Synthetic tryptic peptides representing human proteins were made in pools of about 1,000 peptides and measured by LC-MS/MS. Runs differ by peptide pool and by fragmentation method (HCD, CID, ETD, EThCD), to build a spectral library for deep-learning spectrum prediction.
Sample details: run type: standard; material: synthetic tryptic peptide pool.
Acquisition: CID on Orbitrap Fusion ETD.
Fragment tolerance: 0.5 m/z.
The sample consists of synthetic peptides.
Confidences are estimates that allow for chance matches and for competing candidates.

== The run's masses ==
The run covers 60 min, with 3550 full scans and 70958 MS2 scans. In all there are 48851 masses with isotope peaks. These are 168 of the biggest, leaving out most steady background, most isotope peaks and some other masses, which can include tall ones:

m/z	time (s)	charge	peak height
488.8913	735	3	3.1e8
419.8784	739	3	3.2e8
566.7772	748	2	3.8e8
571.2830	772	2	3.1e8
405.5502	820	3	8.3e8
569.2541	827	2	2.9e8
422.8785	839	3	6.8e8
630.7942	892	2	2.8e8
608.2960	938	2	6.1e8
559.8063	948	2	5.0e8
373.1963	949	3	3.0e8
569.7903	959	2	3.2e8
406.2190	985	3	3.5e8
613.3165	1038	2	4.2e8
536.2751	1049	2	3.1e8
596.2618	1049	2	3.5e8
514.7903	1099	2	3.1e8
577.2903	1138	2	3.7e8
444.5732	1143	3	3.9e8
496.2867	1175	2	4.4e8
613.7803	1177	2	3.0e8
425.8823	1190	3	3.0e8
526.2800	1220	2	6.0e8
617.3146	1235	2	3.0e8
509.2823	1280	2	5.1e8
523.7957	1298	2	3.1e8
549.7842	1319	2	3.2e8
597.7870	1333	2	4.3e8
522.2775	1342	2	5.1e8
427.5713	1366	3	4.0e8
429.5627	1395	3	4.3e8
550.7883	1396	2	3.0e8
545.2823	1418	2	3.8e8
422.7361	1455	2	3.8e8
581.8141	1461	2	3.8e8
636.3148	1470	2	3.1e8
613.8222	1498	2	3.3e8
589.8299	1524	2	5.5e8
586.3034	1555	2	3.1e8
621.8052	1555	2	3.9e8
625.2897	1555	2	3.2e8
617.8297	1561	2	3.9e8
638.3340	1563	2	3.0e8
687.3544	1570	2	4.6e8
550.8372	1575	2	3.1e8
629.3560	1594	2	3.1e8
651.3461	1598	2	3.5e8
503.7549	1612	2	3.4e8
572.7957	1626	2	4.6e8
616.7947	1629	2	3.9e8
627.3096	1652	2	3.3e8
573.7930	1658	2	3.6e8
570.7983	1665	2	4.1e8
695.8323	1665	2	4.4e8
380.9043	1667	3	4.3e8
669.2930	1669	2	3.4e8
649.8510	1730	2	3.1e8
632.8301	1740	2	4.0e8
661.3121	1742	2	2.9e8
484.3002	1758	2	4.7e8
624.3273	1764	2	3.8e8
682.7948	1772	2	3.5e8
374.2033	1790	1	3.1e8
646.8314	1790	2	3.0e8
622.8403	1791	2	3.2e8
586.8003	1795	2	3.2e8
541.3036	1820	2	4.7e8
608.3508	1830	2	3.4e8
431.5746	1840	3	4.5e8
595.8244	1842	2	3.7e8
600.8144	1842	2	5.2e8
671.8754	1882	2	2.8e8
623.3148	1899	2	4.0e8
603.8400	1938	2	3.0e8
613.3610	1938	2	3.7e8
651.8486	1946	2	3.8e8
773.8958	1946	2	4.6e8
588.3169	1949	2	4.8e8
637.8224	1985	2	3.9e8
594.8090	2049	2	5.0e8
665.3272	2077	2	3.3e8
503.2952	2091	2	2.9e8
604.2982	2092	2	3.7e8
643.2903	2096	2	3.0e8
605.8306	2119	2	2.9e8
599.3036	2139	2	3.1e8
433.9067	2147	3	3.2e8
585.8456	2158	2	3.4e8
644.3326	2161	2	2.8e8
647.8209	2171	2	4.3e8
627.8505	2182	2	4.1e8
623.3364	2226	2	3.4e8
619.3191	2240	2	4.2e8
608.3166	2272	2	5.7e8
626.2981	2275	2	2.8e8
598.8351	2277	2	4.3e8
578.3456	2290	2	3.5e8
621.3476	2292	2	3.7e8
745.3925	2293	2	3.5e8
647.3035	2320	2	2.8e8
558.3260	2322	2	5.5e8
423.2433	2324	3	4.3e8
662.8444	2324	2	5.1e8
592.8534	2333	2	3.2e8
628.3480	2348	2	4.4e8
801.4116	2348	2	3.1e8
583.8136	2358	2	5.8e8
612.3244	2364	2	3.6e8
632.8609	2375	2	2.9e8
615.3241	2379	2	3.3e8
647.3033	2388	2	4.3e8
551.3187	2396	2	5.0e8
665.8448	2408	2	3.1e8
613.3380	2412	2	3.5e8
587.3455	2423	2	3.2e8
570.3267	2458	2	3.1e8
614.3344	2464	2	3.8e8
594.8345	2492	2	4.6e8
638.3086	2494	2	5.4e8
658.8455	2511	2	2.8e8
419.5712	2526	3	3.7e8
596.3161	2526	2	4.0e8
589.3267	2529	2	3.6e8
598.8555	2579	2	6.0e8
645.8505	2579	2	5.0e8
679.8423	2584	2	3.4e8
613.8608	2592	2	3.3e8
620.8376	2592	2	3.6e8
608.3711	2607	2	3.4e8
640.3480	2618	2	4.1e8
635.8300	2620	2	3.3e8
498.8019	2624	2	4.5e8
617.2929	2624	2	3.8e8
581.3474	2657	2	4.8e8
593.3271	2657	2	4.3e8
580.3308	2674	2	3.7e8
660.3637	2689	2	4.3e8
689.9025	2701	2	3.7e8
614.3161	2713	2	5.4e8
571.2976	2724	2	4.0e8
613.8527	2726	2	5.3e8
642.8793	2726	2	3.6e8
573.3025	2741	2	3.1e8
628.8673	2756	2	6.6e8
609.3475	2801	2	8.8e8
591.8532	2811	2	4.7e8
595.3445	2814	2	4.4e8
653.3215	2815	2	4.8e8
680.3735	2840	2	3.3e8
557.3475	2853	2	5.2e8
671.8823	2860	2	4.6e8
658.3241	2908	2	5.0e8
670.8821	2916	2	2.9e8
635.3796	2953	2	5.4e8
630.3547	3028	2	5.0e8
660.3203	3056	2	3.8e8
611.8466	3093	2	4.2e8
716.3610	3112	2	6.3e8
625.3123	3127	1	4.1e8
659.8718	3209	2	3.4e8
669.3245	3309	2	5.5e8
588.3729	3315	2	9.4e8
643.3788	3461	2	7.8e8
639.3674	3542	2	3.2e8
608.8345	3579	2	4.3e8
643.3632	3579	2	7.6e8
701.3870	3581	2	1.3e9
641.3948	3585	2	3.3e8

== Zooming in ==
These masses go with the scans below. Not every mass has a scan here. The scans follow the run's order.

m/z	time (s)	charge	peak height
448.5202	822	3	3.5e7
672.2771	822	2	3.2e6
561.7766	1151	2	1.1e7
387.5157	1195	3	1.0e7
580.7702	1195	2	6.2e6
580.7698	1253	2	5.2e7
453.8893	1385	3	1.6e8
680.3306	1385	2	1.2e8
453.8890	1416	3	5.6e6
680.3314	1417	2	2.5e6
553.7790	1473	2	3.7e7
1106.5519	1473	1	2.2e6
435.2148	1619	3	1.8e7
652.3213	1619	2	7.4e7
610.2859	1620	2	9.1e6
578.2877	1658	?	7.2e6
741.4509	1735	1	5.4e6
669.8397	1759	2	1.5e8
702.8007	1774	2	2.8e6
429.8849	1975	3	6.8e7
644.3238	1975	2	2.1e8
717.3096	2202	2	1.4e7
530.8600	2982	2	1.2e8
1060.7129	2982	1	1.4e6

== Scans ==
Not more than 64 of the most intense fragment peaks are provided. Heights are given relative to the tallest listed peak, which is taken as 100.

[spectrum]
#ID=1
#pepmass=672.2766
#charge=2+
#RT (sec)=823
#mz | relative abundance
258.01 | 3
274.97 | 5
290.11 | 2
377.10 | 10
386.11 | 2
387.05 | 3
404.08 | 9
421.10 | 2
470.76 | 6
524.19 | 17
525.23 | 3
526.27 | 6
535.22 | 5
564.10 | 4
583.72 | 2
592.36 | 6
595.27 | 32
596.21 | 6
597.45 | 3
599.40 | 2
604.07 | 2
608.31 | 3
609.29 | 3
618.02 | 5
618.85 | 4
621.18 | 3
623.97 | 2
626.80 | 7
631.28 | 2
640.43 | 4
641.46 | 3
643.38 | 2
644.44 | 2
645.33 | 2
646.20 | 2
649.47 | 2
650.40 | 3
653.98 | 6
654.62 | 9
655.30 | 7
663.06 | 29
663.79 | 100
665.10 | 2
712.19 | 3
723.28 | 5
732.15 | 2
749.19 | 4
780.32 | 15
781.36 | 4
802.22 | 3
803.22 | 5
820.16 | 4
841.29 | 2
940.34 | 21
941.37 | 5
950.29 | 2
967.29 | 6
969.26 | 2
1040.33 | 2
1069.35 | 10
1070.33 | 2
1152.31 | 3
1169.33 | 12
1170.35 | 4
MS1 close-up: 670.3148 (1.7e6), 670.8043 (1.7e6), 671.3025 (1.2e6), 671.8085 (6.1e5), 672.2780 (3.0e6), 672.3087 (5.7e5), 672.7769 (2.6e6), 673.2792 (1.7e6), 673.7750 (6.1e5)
Ion assignments:
ion	m/z
y2 +DR	290.11
y3 +S	377.10
y4 +F	524.19
y5 +A	595.27
y6 +K	723.28
y7 +G	780.32
y8 +C[Carbamidomethyl]	940.34
y8++	470.76
y9 +E	1069.35
y9++	535.22
b2 +C[Carbamidomethyl]N	274.97
b3 +E	404.08
b4 +C[Carbamidomethyl]	564.10
b5 +G	621.18
b6 +K	749.19
b7 +A	820.16
b8 +F	967.29
b10 +SD	1169.33
b2-NH3	258.01
b3-H2O	386.11
b3-NH3	387.05
b5-NH3	604.07
b6-NH3	732.15
b7-H2O	802.22
b7-NH3	803.22
b8-NH3	950.29
b10-NH3	1152.31
p-H2O++	663.06
y4 isotope	525.23
y5 isotope	596.21
y7 isotope	781.36
y8 isotope	941.37
y9 isotope	1070.33
b10 isotope	1170.35
Matches: {"C[Carbamidomethyl]NEC[Carbamidomethyl]GKAFSDR": 0.99}

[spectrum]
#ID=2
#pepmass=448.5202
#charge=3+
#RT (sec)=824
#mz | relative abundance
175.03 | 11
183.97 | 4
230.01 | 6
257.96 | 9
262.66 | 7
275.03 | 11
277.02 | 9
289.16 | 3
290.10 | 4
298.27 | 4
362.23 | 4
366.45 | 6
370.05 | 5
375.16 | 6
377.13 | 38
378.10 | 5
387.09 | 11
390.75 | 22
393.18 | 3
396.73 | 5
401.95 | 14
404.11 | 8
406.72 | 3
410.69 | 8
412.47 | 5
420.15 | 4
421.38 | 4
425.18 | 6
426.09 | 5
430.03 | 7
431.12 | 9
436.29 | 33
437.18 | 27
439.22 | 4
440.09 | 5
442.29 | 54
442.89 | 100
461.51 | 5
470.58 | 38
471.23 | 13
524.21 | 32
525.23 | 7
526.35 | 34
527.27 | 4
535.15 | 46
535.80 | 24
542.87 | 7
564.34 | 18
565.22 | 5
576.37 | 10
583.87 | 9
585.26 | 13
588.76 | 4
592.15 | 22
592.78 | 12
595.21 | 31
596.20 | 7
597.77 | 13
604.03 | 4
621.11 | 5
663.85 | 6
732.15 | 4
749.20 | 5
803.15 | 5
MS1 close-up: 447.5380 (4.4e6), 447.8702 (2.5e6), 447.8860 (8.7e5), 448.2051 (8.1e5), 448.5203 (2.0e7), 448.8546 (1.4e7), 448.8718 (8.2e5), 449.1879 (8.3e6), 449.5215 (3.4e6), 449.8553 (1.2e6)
Same neutral mass as scan 1, in a different charge state and at about the same time. Recurring here: that scan's b5, b6, y2, y3, y4, y5, y8++ and y9++.
Ion assignments:
ion	m/z
y1 +R	175.03
y2 +D	290.10
y3 +S	377.13
y4 +F	524.21
y5 +A	595.21
y5++	298.27
y6++ +K	362.23
y7++ +G	390.75
y8++ +C[Carbamidomethyl]	470.58
y9++ +E	535.15
y10++ +N	592.15
b2 +C[Carbamidomethyl]N	275.03
b3 +E	404.11
b5 +C[Carbamidomethyl]G	621.11
b6 +K	749.20
b6++	375.16
b7++ +A	410.69
b10++ +FSD	585.26
y9-H2O++	526.35
b2-NH3	257.96
b3-NH3	387.09
b10-H2O++	576.37
y3 isotope	378.10
y4 isotope	525.23
y5 isotope	596.20
Matches: {"C[Carbamidomethyl]NEC[Carbamidomethyl]GKAFSDR": 0.99}

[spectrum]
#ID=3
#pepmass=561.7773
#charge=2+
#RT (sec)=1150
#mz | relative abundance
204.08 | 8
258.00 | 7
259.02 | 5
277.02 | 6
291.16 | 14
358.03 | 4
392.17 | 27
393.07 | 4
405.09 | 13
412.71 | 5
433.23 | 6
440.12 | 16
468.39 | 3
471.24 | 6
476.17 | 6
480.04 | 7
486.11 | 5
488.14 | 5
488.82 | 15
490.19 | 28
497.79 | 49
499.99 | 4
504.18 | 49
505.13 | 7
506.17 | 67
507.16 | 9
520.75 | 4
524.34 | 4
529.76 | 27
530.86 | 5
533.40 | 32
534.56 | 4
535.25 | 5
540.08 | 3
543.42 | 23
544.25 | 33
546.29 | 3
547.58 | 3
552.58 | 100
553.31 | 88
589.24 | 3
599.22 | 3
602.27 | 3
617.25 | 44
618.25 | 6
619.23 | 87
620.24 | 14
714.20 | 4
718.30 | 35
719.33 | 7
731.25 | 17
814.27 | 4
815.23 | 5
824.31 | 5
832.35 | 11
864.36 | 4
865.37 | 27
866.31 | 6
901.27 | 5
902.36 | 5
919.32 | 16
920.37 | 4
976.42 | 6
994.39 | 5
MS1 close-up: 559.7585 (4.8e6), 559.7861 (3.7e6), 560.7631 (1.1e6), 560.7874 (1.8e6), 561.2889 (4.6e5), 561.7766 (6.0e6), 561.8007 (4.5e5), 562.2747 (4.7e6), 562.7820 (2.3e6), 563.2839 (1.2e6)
Ion assignments:
ion	m/z
y2 +GK	204.08
y3 +S	291.16
y4 +T	392.17
y5 +N	506.17
y6 +I	619.23
y7 +V	718.30
y8 +M[Oxidation]	865.37
y8++	433.23
y9 +E	994.39
y9++	497.79
y10++ +A	533.40
b3 +GAE	258.00
b4 +M[Oxidation]	405.09
b5 +V	504.18
b6 +I	617.25
b7 +N	731.25
b8 +T	832.35
b9 +S	919.32
y5-H2O	488.14
y6-NH3	602.27
y9-H2O++	488.82
b5-H2O	486.11
b6-H2O	599.22
b7-NH3	714.20
b8-H2O	814.27
b8-NH3	815.23
b9-H2O	901.27
b9-NH3	902.36
a5	476.17
a6	589.24
p-H2O++	552.58
y4 isotope	393.07
b5 isotope	505.13
y5 isotope	507.16
b6 isotope	618.25
y6 isotope	620.24
y7 isotope	719.33
y8 isotope	866.31
b9 isotope	920.37
Matches: {"GAEM[Oxidation]VINTSGK": 0.99}

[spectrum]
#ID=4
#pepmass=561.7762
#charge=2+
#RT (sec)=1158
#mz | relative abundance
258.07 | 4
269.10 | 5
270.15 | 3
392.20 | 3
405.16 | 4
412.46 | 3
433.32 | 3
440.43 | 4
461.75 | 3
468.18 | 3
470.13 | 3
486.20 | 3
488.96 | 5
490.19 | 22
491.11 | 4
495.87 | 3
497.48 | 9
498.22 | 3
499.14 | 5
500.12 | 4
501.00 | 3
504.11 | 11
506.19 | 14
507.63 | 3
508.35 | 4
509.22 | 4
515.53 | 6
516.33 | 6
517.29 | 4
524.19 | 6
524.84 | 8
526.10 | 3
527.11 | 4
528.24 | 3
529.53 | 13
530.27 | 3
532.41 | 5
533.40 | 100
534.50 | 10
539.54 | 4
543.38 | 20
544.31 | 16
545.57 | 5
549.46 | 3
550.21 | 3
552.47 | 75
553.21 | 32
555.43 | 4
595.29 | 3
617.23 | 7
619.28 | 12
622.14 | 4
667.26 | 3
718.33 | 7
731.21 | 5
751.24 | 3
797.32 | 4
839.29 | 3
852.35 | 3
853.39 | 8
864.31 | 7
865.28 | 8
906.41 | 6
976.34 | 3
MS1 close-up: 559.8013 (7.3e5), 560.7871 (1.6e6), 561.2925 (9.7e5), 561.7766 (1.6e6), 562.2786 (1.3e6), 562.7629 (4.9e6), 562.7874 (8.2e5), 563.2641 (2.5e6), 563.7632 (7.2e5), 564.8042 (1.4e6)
The same precursor as scan 3 and at about the same time. Recurring here: scan 3's b6, b7, y4, y5, y6, y7, y8 and y10++.
Ion assignments:
ion	m/z
y4	392.20
y5 +N	506.19
y6 +I	619.28
y7 +V	718.33
y8 +M[Oxidation]	865.28
y10++ +AE	533.40
b3 +GAE	258.07
b4 +M[Oxidation]	405.16
b5 +V	504.11
b6 +I	617.23
b7 +N	731.21
b10 +TSG	976.34
b5-H2O	486.20
p-H2O++	552.47
Matches: {"GAEM[Oxidation]VINTSGK": 0.99}

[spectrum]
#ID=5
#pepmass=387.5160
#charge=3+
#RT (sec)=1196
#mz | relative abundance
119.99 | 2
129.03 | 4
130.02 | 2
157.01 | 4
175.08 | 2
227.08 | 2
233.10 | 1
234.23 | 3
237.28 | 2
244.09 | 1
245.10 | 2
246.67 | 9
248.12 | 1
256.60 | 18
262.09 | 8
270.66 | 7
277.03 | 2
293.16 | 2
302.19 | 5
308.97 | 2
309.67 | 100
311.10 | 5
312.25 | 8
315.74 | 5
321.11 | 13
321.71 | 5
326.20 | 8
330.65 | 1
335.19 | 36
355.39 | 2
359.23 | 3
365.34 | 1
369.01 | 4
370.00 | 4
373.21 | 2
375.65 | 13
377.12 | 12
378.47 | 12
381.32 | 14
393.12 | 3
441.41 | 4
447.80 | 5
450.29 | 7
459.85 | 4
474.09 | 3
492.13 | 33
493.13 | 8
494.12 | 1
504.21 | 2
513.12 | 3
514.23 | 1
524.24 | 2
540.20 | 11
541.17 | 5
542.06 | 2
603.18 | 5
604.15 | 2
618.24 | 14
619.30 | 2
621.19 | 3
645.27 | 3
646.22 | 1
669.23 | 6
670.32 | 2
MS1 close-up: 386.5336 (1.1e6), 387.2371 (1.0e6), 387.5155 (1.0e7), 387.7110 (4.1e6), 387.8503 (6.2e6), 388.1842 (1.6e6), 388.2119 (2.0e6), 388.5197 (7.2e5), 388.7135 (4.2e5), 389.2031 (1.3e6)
Ion assignments:
ion	m/z
y2 +SR	262.09
y3 +D	377.12
y4 +D	492.13
y4++	246.67
y5 +E	621.19
y5++	311.10
b4	393.12
b5 +F	540.20
b5++	270.66
b6 +E	669.23
b6++	335.19
b8++ +DD	450.29
y1-H2O	157.01
y2-NH3	245.10
y4-H2O	474.09
y5-H2O	603.18
y6-H2O++	375.65
Imm-F	119.99
y4 isotope	493.13
b5 isotope	541.17
y5-H2O isotope	604.15
b6 isotope	670.32
Matches: {"HGVVFEDDSR": 0.99}

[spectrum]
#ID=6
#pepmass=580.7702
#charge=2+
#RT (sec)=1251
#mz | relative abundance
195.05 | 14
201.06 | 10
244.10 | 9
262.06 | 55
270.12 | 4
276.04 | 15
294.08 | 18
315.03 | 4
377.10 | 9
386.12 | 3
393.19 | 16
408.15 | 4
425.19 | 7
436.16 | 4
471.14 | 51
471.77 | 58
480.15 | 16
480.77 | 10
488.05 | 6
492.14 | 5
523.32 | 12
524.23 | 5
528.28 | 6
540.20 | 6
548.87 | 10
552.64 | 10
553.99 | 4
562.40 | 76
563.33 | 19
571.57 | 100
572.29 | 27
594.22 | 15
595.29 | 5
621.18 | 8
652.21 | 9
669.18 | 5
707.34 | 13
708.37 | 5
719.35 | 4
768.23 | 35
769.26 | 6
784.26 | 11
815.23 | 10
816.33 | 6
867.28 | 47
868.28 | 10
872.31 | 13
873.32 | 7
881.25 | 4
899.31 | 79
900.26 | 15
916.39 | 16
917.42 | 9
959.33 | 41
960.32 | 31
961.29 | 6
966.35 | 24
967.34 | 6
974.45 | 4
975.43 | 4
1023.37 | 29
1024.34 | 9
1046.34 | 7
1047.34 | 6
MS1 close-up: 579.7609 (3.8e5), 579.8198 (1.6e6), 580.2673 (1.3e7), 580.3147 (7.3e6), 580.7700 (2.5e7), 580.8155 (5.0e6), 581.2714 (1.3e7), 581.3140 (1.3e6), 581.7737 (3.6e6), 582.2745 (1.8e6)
The same neutral mass as scan 5, at another charge. Shared peaks include that scan's b4, b5, b6, y2, y3, y4 and y5.
Ion assignments:
ion	m/z
y2 +SR	262.06
y3 +D	377.10
y4 +D	492.14
y5 +E	621.18
y6 +F	768.23
y7 +V	867.28
y8 +V	966.35
y9 +G	1023.37
b2 +HG	195.05
b3 +V	294.08
b4 +V	393.19
b5 +F	540.20
b6 +E	669.18
b7 +D	784.26
b8 +D	899.31
y2-H2O	244.10
b3-H2O	276.04
b8-H2O	881.25
p-H2O++	571.57
y6 isotope	769.26
y7 isotope	868.28
b8 isotope	900.26
y8 isotope	967.34
y9 isotope	1024.34
Matches: {"HGVVFEDDSR": 0.99}

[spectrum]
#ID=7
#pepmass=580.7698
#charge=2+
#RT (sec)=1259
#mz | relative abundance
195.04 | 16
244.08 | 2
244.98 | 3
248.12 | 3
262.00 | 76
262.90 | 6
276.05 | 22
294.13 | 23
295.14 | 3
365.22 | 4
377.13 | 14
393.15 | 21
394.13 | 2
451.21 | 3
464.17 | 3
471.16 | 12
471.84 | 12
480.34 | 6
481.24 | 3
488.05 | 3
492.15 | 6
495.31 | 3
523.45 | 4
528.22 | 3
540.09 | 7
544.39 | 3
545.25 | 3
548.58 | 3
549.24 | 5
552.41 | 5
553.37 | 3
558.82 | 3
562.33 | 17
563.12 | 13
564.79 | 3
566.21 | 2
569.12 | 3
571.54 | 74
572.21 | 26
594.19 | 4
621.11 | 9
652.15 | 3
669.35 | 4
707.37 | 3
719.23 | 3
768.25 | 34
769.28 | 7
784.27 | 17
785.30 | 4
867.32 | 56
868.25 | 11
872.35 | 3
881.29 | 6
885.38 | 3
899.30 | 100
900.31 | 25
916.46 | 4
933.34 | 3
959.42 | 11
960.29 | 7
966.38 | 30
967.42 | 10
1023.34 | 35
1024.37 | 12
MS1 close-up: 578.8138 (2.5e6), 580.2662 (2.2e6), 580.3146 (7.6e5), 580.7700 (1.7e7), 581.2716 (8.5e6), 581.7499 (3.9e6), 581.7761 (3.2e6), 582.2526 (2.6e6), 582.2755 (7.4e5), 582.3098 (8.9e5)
The same precursor as scan 6 and at about the same time. The peaks in common include that scan's y2, y3, y4, y5, y6, y7, y8 and y9.
Ion assignments:
ion	m/z
y2 +SR	262.00
y3 +D	377.13
y4 +D	492.15
y5 +E	621.11
y6 +F	768.25
y7 +V	867.32
y8 +V	966.38
y9 +G	1023.34
b2 +HG	195.04
b3 +V	294.13
b4 +V	393.15
b5 +F	540.09
b6 +E	669.35
b7 +D	784.27
b8 +D	899.30
y2-H2O	244.08
y2-NH3	244.98
b3-H2O	276.05
b8-H2O	881.29
a4	365.22
p-H2O++	571.54
b4 isotope	394.13
y6 isotope	769.28
b7 isotope	785.30
y7 isotope	868.25
b8 isotope	900.31
y8 isotope	967.42
y9 isotope	1024.37
Matches: {"HGVVFEDDSR": 0.99}

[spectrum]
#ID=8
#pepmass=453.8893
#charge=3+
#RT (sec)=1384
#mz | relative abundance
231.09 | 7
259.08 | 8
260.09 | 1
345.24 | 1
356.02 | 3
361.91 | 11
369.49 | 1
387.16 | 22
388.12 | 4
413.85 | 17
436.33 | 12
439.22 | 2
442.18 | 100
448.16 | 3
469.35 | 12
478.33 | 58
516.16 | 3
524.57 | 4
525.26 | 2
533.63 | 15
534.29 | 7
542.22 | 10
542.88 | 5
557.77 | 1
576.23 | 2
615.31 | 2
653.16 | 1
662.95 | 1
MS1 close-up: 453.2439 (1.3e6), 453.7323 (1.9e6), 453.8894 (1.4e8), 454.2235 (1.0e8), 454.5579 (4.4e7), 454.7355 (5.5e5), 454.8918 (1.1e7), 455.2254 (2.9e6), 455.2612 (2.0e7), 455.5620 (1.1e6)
Ion assignments:
ion	m/z
y5	576.23
y7++ +HL	413.85
y8++ +E	478.33
y9++ +Q	542.22
y9+++	361.91
b4	534.29
y8-H2O++	469.35
b2-H2O	259.08
b3-H2O	387.16
b4-H2O	516.16
y9-H2O++ or y9-NH3++	533.63
Matches: {"EFQEHLQDSVK": 0.99}

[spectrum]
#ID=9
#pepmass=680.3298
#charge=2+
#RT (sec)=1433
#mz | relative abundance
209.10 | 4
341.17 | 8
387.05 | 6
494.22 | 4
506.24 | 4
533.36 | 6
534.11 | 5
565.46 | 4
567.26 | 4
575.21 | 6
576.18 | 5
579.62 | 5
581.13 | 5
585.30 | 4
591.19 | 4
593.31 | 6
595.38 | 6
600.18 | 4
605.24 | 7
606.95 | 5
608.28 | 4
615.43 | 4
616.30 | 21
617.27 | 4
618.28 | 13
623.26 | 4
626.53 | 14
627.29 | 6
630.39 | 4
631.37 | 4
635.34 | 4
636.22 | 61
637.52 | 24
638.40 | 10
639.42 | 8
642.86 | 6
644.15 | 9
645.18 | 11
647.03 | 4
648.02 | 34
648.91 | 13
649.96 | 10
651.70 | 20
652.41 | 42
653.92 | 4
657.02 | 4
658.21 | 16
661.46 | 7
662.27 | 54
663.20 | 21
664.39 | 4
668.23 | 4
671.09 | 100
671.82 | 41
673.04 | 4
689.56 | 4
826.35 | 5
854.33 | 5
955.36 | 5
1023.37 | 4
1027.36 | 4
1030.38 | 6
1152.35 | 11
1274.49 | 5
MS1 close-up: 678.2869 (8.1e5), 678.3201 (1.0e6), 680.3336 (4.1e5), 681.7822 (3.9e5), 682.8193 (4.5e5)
Ion assignments:
ion	m/z
y6	689.56
y7 +H	826.35
y8 +E	955.36
y10++ +FQ	616.30
b4	534.11
b8	1027.36
b3-H2O	387.05
a4	506.24
Matches: {"EFQEHLQDSVK": 0.98}

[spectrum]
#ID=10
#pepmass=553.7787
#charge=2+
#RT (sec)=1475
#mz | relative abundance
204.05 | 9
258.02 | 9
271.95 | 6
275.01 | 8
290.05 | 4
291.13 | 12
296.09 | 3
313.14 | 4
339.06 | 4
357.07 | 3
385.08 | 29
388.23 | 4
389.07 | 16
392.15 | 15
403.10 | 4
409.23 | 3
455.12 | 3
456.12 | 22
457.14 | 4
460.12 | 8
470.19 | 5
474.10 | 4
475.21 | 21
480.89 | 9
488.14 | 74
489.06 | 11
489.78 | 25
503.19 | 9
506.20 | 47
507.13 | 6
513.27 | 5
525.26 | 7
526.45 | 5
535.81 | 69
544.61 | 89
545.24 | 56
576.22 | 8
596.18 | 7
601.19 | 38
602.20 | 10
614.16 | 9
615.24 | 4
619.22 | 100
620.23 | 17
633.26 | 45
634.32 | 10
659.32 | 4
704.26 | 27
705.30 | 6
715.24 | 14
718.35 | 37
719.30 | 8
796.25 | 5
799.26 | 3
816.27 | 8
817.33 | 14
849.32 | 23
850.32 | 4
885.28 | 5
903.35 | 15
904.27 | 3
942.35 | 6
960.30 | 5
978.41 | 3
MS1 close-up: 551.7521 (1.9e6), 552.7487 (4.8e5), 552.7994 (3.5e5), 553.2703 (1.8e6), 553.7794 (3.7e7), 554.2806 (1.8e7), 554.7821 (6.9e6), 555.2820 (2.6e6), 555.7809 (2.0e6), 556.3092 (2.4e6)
Compared with scan 4, this peptide measures about 16.00 Da lighter. Recurring here: that scan's b3, y4, y5, y6 and y7. Moved by the same mass: that scan's b4 to 389.07, b5 to 488.14, b6 to 601.19, b7 to 715.24, b10 to 960.30.
Ion assignments:
ion	m/z
y2 +GK	204.05
y3 +S	291.13
y4 +T	392.15
y5 +N	506.20
y6 +I	619.22
y7 +V	718.35
y8 +M	849.32
y9 +E	978.41
y9++	489.78
y10++ +A	525.26
b3 +GAE	258.02
b4 +M	389.07
b5 +V	488.14
b6 +I	601.19
b7 +N	715.24
b8 +T	816.27
b9 +S	903.35
b10 +G	960.30
b5-H2O	470.19
b8-NH3	799.26
b9-H2O	885.28
b10-H2O	942.35
a5	460.12
p-H2O++	544.61
b5 isotope	489.06
y5 isotope	507.13
y6 isotope	620.23
y7 isotope	719.30
y8 isotope	850.32
b9 isotope	904.27
Matches: {"GAEMVINTSGK": 0.99}

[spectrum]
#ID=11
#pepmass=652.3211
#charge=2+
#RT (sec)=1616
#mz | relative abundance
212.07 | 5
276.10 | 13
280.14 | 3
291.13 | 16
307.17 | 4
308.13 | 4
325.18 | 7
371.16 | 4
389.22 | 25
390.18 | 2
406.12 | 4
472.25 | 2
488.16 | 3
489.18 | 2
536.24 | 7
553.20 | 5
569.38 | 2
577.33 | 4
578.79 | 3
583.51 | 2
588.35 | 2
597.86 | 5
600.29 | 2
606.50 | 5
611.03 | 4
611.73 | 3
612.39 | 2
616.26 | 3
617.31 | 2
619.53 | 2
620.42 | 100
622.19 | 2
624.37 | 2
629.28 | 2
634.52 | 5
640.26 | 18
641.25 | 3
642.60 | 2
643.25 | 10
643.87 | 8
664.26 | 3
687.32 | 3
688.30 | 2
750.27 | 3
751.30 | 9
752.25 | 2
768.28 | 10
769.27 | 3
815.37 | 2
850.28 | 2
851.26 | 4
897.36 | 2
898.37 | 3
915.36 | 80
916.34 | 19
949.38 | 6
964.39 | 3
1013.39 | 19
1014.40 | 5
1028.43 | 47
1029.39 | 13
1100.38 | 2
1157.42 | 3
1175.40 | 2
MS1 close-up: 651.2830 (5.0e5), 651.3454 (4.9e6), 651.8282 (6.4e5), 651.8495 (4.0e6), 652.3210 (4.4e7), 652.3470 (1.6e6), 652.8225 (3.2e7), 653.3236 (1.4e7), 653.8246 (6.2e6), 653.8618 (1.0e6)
Ion assignments:
ion	m/z
y3 +SGK	291.13
y4 +D	406.12
y5 +F	553.20
y6 +S	640.26
y7 +Q	768.28
y8 +F	915.36
y9 +I	1028.43
y10++ +K	578.79
b2 +M[Oxidation]K	276.10
b3 +I	389.22
b4 +F	536.24
b5 +Q	664.26
b6 +S	751.30
b8 +FD	1013.39
b9 +S	1100.38
b10 +G	1157.42
y6-H2O	622.19
y7-H2O	750.27
y8-H2O	897.36
b3-H2O	371.16
p-H2O++	643.25
b3 isotope	390.18
y6 isotope	641.25
b6 isotope	752.25
y7 isotope	769.27
y8 isotope	916.34
b8 isotope	1014.40
y9 isotope	1029.39
Matches: {"M[Oxidation]KIFQSFDSGK": 0.99}

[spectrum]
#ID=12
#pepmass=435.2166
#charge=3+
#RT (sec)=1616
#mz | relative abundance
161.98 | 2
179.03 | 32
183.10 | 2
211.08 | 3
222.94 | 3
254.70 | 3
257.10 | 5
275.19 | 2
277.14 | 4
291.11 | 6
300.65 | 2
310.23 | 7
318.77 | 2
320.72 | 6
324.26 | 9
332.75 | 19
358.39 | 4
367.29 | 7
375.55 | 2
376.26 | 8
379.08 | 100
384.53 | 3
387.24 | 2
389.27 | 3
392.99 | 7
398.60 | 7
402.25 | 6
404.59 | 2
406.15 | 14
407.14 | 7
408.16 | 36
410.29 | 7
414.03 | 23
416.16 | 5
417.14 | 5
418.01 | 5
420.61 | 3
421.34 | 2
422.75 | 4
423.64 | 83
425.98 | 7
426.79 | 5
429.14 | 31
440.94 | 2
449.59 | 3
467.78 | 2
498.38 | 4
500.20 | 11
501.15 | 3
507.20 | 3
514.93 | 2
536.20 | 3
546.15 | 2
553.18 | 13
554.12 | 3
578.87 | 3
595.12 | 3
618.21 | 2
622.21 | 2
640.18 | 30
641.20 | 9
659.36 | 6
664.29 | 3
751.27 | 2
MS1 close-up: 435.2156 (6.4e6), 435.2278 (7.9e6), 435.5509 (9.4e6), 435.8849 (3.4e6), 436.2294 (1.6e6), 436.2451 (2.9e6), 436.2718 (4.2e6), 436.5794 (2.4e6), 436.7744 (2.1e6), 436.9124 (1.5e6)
The same neutral mass as scan 11, at another charge and at about the same time. Shared peaks include scan 11's b3, b5, y3, y4, y5 and y6.
Ion assignments:
ion	m/z
y3 +SGK	291.11
y4 +D	406.15
y5 +F	553.18
y6 +S	640.18
b3 +M[Oxidation]KI	389.27
b5 +FQ	664.29
b5++	332.75
p-H2O+++	429.14
y5 isotope	554.12
y6 isotope	641.20
Matches: {"M[Oxidation]KIFQSFDSGK": 0.99}

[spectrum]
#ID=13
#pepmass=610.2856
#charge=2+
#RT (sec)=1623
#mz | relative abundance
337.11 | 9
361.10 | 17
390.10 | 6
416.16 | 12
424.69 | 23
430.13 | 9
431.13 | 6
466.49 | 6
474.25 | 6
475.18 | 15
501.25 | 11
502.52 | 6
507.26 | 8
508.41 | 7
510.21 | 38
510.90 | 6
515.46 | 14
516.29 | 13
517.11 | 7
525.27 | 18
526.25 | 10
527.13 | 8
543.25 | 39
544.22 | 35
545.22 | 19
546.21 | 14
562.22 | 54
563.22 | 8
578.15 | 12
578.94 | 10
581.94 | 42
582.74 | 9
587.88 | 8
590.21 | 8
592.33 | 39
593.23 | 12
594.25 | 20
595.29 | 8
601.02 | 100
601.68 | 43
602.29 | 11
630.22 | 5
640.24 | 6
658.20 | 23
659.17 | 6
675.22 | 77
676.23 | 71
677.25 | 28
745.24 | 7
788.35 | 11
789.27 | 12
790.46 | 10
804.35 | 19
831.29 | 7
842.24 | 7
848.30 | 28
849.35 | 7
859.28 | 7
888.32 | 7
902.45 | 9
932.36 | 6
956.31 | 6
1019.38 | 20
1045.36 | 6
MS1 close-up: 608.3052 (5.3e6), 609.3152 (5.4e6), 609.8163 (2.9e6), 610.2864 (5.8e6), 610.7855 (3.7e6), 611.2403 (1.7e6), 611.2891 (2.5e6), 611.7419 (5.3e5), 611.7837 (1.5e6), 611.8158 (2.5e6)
Ion assignments:
ion	m/z
y2 +WR	361.10
y3 +N	475.18
y4 +S	562.22
y5 +L	675.22
y6 +E	804.35
y7 +Q	932.36
y8 +S	1019.38
y8++	510.21
b4	416.16
b6 +EL	658.20
b7 +S	745.24
b8 +N	859.28
b9 +W	1045.36
b6-H2O	640.24
b8-NH3	842.24
a6	630.22
a8	831.29
p-H2O++	601.02
y4 isotope	563.22
b6 isotope	659.17
Matches: {"AESQELSNWR": 0.90}

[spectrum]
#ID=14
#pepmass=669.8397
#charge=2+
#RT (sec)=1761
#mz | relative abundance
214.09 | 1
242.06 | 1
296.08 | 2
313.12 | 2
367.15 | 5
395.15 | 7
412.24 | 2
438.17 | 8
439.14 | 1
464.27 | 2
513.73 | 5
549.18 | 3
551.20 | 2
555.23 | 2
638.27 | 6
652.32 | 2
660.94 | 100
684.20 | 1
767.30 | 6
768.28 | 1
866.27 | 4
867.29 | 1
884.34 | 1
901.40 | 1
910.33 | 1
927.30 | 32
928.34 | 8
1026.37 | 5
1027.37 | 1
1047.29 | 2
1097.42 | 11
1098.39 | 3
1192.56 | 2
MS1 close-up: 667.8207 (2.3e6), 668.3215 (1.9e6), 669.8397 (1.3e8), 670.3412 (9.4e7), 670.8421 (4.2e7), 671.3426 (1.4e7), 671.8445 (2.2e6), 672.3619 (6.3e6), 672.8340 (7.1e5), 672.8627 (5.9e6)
Ion assignments:
ion	m/z
y3 +YQK	438.17
y4 +I	551.20
y5 +S	638.27
y6 +E	767.30
y7 +C[Carbamidomethyl]	927.30
y7++	464.27
y8 +V	1026.37
y8++	513.73
y9 +A	1097.42
y9++	549.18
b2 +QI	242.06
b3 +A	313.12
b4 +V	412.24
b8	901.40
y7-NH3	910.33
b3-NH3	296.08
b4-NH3	395.15
b5-NH3	555.23
b6-NH3	684.20
b8-NH3	884.34
b9-NH3	1047.29
a2	214.09
p-H2O++	660.94
y3 isotope	439.14
y6 isotope	768.28
y7 isotope	928.34
y8 isotope	1027.37
y9 isotope	1098.39
Matches: {"QIAVC[Carbamidomethyl]ESIYQK": 0.99}

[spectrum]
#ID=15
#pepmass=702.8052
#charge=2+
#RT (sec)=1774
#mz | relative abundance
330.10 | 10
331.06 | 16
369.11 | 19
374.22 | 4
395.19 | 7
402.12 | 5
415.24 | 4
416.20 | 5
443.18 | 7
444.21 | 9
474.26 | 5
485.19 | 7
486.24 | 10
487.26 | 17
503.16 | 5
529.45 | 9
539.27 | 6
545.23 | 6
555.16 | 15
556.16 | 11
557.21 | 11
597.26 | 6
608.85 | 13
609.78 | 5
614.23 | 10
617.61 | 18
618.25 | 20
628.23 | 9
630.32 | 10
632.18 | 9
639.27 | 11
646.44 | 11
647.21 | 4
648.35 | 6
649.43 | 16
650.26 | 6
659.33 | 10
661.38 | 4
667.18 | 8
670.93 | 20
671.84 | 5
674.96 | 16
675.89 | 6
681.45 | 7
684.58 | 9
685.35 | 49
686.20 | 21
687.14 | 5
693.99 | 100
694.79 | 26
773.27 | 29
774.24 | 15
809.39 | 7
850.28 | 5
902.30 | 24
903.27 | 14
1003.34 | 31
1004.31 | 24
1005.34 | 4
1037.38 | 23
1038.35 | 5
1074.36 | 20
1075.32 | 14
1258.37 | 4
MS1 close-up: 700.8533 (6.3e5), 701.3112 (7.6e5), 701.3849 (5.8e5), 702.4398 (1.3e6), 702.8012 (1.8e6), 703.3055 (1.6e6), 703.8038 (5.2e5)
Ion assignments: nothing assigned
Matches: unknown

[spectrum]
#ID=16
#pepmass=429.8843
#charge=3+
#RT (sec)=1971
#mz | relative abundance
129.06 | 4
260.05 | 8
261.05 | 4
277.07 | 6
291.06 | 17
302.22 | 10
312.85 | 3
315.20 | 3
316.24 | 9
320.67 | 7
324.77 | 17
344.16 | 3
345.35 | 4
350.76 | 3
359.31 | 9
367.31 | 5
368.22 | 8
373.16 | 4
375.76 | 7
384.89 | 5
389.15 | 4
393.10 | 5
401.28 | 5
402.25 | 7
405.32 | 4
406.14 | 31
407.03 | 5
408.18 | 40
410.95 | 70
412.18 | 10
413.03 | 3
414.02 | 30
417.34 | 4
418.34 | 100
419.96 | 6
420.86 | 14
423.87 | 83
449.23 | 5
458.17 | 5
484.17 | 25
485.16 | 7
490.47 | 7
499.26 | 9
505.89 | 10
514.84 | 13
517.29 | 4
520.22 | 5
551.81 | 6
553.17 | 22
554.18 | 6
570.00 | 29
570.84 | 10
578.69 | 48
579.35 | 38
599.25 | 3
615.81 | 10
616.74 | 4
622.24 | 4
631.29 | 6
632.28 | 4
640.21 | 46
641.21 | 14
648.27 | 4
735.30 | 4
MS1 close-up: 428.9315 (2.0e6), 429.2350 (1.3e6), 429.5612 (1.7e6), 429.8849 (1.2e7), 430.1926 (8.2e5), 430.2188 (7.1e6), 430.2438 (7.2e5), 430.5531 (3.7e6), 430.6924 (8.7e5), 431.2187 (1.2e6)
Relative to scan 11, this peptide measures about 16.00 Da lighter. Shared peaks include scan 11's y3, y4, y5, y6 and y10++. Shifted by that mass: that scan's b2 to 260.05, b3 to 373.16, b4 to 520.22, b5 to 648.27, b6 to 735.30.
Ion assignments:
ion	m/z
y3 +SGK	291.06
y4 +D	406.14
y5 +F	553.17
y5++	277.07
y6 +S	640.21
y6++	320.67
y8++ +FQ	458.17
y9++ +I	514.84
y10++ +K	578.69
b2 +MK	260.05
b3 +I	373.16
b4 +F	520.22
b5 +Q	648.27
b5++	324.77
b6 +S	735.30
b6++	368.22
b8++ +FD	499.26
y9-H2O++	505.89
b6-H2O++	359.31
p-H2O+++	423.87
y4 isotope	407.03
y5 isotope	554.18
y6 isotope	641.21
Matches: {"MKIFQSFDSGK": 0.99}

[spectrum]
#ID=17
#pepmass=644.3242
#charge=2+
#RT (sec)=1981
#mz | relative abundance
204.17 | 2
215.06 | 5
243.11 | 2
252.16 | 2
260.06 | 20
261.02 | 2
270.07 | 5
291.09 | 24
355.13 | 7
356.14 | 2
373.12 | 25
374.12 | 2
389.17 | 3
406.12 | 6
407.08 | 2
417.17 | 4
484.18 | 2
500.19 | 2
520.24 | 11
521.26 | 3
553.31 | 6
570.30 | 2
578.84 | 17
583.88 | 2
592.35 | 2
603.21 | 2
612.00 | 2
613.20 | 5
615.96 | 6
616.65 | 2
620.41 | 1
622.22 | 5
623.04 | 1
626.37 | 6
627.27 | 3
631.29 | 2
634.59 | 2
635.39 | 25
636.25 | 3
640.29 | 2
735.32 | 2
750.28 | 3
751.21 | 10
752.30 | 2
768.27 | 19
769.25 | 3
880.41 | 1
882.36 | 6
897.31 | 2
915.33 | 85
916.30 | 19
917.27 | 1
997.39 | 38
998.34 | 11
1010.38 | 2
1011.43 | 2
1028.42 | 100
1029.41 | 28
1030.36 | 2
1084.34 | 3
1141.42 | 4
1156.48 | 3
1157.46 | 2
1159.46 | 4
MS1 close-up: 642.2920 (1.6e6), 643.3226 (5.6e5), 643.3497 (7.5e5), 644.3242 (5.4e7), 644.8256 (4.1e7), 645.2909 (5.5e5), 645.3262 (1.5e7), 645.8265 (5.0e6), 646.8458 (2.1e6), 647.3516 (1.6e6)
Same neutral mass as scan 16, in a different charge state and at about the same time. The peaks in common include scan 16's b2, b3, b4, b6, y3, y4, y5 and y10++.
Ion assignments:
ion	m/z
y3 +SGK	291.09
y4 +D	406.12
y5 +F	553.31
y7 +QS	768.27
y8 +F	915.33
y9 +I	1028.42
y10 +K	1156.48
y10++	578.84
b2 +MK	260.06
b3 +I	373.12
b4 +F	520.24
b6 +QS	735.32
b7 +F	882.36
b8 +D	997.39
b9 +S	1084.34
b10 +G	1141.42
y4-NH3	389.17
y6-H2O	622.22
y7-H2O	750.28
y7-NH3	751.21
y8-H2O	897.31
b3-H2O	355.13
p-H2O++	635.39
b3 isotope	374.12
y4 isotope	407.08
b4 isotope	521.26
y6-H2O isotope	623.04
y7-NH3 isotope	752.30
y7 isotope	769.25
y8 isotope	916.30
b8 isotope	998.34
y9 isotope	1029.41
y10 isotope	1157.46
Matches: {"MKIFQSFDSGK": 0.99}

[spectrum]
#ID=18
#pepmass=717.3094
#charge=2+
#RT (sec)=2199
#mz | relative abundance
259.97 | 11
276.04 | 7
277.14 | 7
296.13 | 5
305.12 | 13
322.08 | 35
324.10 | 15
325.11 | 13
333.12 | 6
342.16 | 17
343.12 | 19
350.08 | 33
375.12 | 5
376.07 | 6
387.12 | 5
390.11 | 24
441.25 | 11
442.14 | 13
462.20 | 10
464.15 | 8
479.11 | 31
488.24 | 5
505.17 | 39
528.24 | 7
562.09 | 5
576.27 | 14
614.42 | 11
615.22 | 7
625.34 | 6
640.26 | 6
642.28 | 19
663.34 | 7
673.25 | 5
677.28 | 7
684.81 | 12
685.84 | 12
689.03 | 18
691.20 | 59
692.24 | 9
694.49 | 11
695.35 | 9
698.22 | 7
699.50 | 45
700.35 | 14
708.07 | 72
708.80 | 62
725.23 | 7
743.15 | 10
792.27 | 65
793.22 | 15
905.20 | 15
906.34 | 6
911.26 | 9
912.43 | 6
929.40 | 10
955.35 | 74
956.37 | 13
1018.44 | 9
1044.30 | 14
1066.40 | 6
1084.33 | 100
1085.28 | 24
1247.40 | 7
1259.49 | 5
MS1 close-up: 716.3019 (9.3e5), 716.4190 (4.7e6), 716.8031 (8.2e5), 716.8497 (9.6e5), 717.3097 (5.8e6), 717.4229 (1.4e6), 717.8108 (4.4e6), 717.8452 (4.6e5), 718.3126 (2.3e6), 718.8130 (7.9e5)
Ion assignments:
ion	m/z
y3 +SQR	390.11
y4 +D	505.17
y5 +W	691.20
y6 +T	792.27
y7 +Y	955.35
y8 +E	1084.33
y9 +Y	1247.40
b2 +WY	350.08
b3 +E	479.11
b4 +Y	642.28
b5 +T	743.15
b6 +W	929.40
b7 +D	1044.30
b9 +SQ	1259.49
y4-NH3	488.24
y5-H2O	673.25
y8-H2O	1066.40
b5-H2O	725.23
b6-H2O	911.26
a2	322.08
p-H2O++	708.07
y5 isotope	692.24
y6 isotope	793.22
b6-H2O isotope	912.43
y7 isotope	956.37
y8 isotope	1085.28
Matches: {"WYEYTWDSQR": 0.99}

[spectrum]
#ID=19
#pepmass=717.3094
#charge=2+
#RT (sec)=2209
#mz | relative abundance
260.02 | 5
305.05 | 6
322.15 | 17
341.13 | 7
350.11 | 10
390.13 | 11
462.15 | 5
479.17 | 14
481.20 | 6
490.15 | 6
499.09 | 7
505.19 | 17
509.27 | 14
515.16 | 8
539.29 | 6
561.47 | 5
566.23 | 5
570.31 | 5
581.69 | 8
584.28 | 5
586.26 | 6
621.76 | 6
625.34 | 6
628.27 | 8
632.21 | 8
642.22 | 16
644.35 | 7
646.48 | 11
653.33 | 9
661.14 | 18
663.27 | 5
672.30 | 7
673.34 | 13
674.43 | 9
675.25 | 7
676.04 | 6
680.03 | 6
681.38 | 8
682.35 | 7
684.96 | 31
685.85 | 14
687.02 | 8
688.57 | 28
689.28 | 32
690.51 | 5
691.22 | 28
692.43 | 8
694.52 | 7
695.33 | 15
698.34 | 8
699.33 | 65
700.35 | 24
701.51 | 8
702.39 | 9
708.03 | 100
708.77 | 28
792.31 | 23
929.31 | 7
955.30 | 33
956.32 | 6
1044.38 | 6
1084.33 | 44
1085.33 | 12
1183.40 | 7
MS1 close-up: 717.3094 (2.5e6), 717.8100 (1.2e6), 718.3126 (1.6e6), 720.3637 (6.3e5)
The same precursor as scan 18 and at about the same time. Shared peaks include that scan's b6, b7, y3, y4, y5, y6, y7 and y8.
Ion assignments:
ion	m/z
y3 +SQR	390.13
y4 +D	505.19
y5 +W	691.22
y6 +T	792.31
y7 +Y	955.30
y8 +E	1084.33
b2 +WY	350.11
b3 +E	479.17
b4 +Y	642.22
b6 +TW	929.31
b7 +D	1044.38
y5-H2O	673.34
b3-NH3	462.15
a2	322.15
p-H2O++	708.03
y7 isotope	956.32
y8 isotope	1085.33
Matches: {"WYEYTWDSQR": 0.99}

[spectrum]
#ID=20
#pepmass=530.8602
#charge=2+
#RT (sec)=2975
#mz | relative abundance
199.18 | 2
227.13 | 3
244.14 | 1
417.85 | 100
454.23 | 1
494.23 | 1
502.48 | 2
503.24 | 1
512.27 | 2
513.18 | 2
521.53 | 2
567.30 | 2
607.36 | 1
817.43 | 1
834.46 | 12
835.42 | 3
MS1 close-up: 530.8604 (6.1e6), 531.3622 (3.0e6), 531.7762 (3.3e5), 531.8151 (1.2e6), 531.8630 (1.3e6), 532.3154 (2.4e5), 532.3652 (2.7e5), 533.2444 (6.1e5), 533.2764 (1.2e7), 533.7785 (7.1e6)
Ion assignments:
ion	m/z
y2 +PK	244.14
y4 +PL	454.23
y8	834.46
y8++	417.85
b2 +LL	227.13
b5 +PGI	494.23
b6 +L	607.36
y8 isotope	835.42
Matches: {"LLPGILPLPK": 0.85}

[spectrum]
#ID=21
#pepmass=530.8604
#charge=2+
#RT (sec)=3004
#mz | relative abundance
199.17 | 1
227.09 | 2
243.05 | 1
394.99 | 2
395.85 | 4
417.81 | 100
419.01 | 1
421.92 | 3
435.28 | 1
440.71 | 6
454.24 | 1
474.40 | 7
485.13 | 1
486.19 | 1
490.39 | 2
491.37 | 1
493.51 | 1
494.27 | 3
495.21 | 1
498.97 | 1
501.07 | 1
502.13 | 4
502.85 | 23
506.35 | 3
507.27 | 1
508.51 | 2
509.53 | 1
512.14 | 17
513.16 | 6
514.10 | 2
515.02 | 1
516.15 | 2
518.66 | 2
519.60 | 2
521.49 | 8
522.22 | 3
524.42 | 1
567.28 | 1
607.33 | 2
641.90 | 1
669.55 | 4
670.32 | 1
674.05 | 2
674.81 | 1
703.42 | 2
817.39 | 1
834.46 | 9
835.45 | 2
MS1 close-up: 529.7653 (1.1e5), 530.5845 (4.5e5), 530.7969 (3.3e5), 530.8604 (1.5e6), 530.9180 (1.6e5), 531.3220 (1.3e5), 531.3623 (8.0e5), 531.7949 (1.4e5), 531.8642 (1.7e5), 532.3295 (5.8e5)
Same precursor as scan 20 and at about the same time. The peaks in common include that scan's b5, y8 and y8++.
Ion assignments:
ion	m/z
y8	834.46
y8++	417.81
y9++ +L	474.40
b5	494.27
p-H2O++	521.49
y8 isotope	835.45
Matches: {"LLPGILPLPK": 0.95}

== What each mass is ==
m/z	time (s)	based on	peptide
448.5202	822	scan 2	C[Carbamidomethyl]NEC[Carbamidomethyl]GKAFSDR
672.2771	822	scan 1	C[Carbamidomethyl]NEC[Carbamidomethyl]GKAFSDR
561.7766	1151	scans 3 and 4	GAEM[Oxidation]VINTSGK
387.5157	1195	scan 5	HGVVFEDDSR
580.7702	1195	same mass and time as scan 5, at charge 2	HGVVFEDDSR
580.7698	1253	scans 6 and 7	HGVVFEDDSR
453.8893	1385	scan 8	EFQEHLQDSVK
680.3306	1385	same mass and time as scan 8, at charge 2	EFQEHLQDSVK
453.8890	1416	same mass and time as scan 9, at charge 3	EFQEHLQDSVK
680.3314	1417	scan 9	EFQEHLQDSVK
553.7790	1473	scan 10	GAEMVINTSGK
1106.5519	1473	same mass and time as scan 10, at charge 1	GAEMVINTSGK
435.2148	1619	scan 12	M[Oxidation]KIFQSFDSGK
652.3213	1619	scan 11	M[Oxidation]KIFQSFDSGK
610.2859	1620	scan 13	AESQELSNWR
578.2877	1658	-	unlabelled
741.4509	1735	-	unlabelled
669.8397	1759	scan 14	QIAVC[Carbamidomethyl]ESIYQK
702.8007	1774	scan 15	unlabelled
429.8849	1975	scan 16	MKIFQSFDSGK
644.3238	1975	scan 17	MKIFQSFDSGK
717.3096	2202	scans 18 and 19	WYEYTWDSQR
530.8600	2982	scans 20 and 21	LLPGILPLPK
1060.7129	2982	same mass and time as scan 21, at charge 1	LLPGILPLPK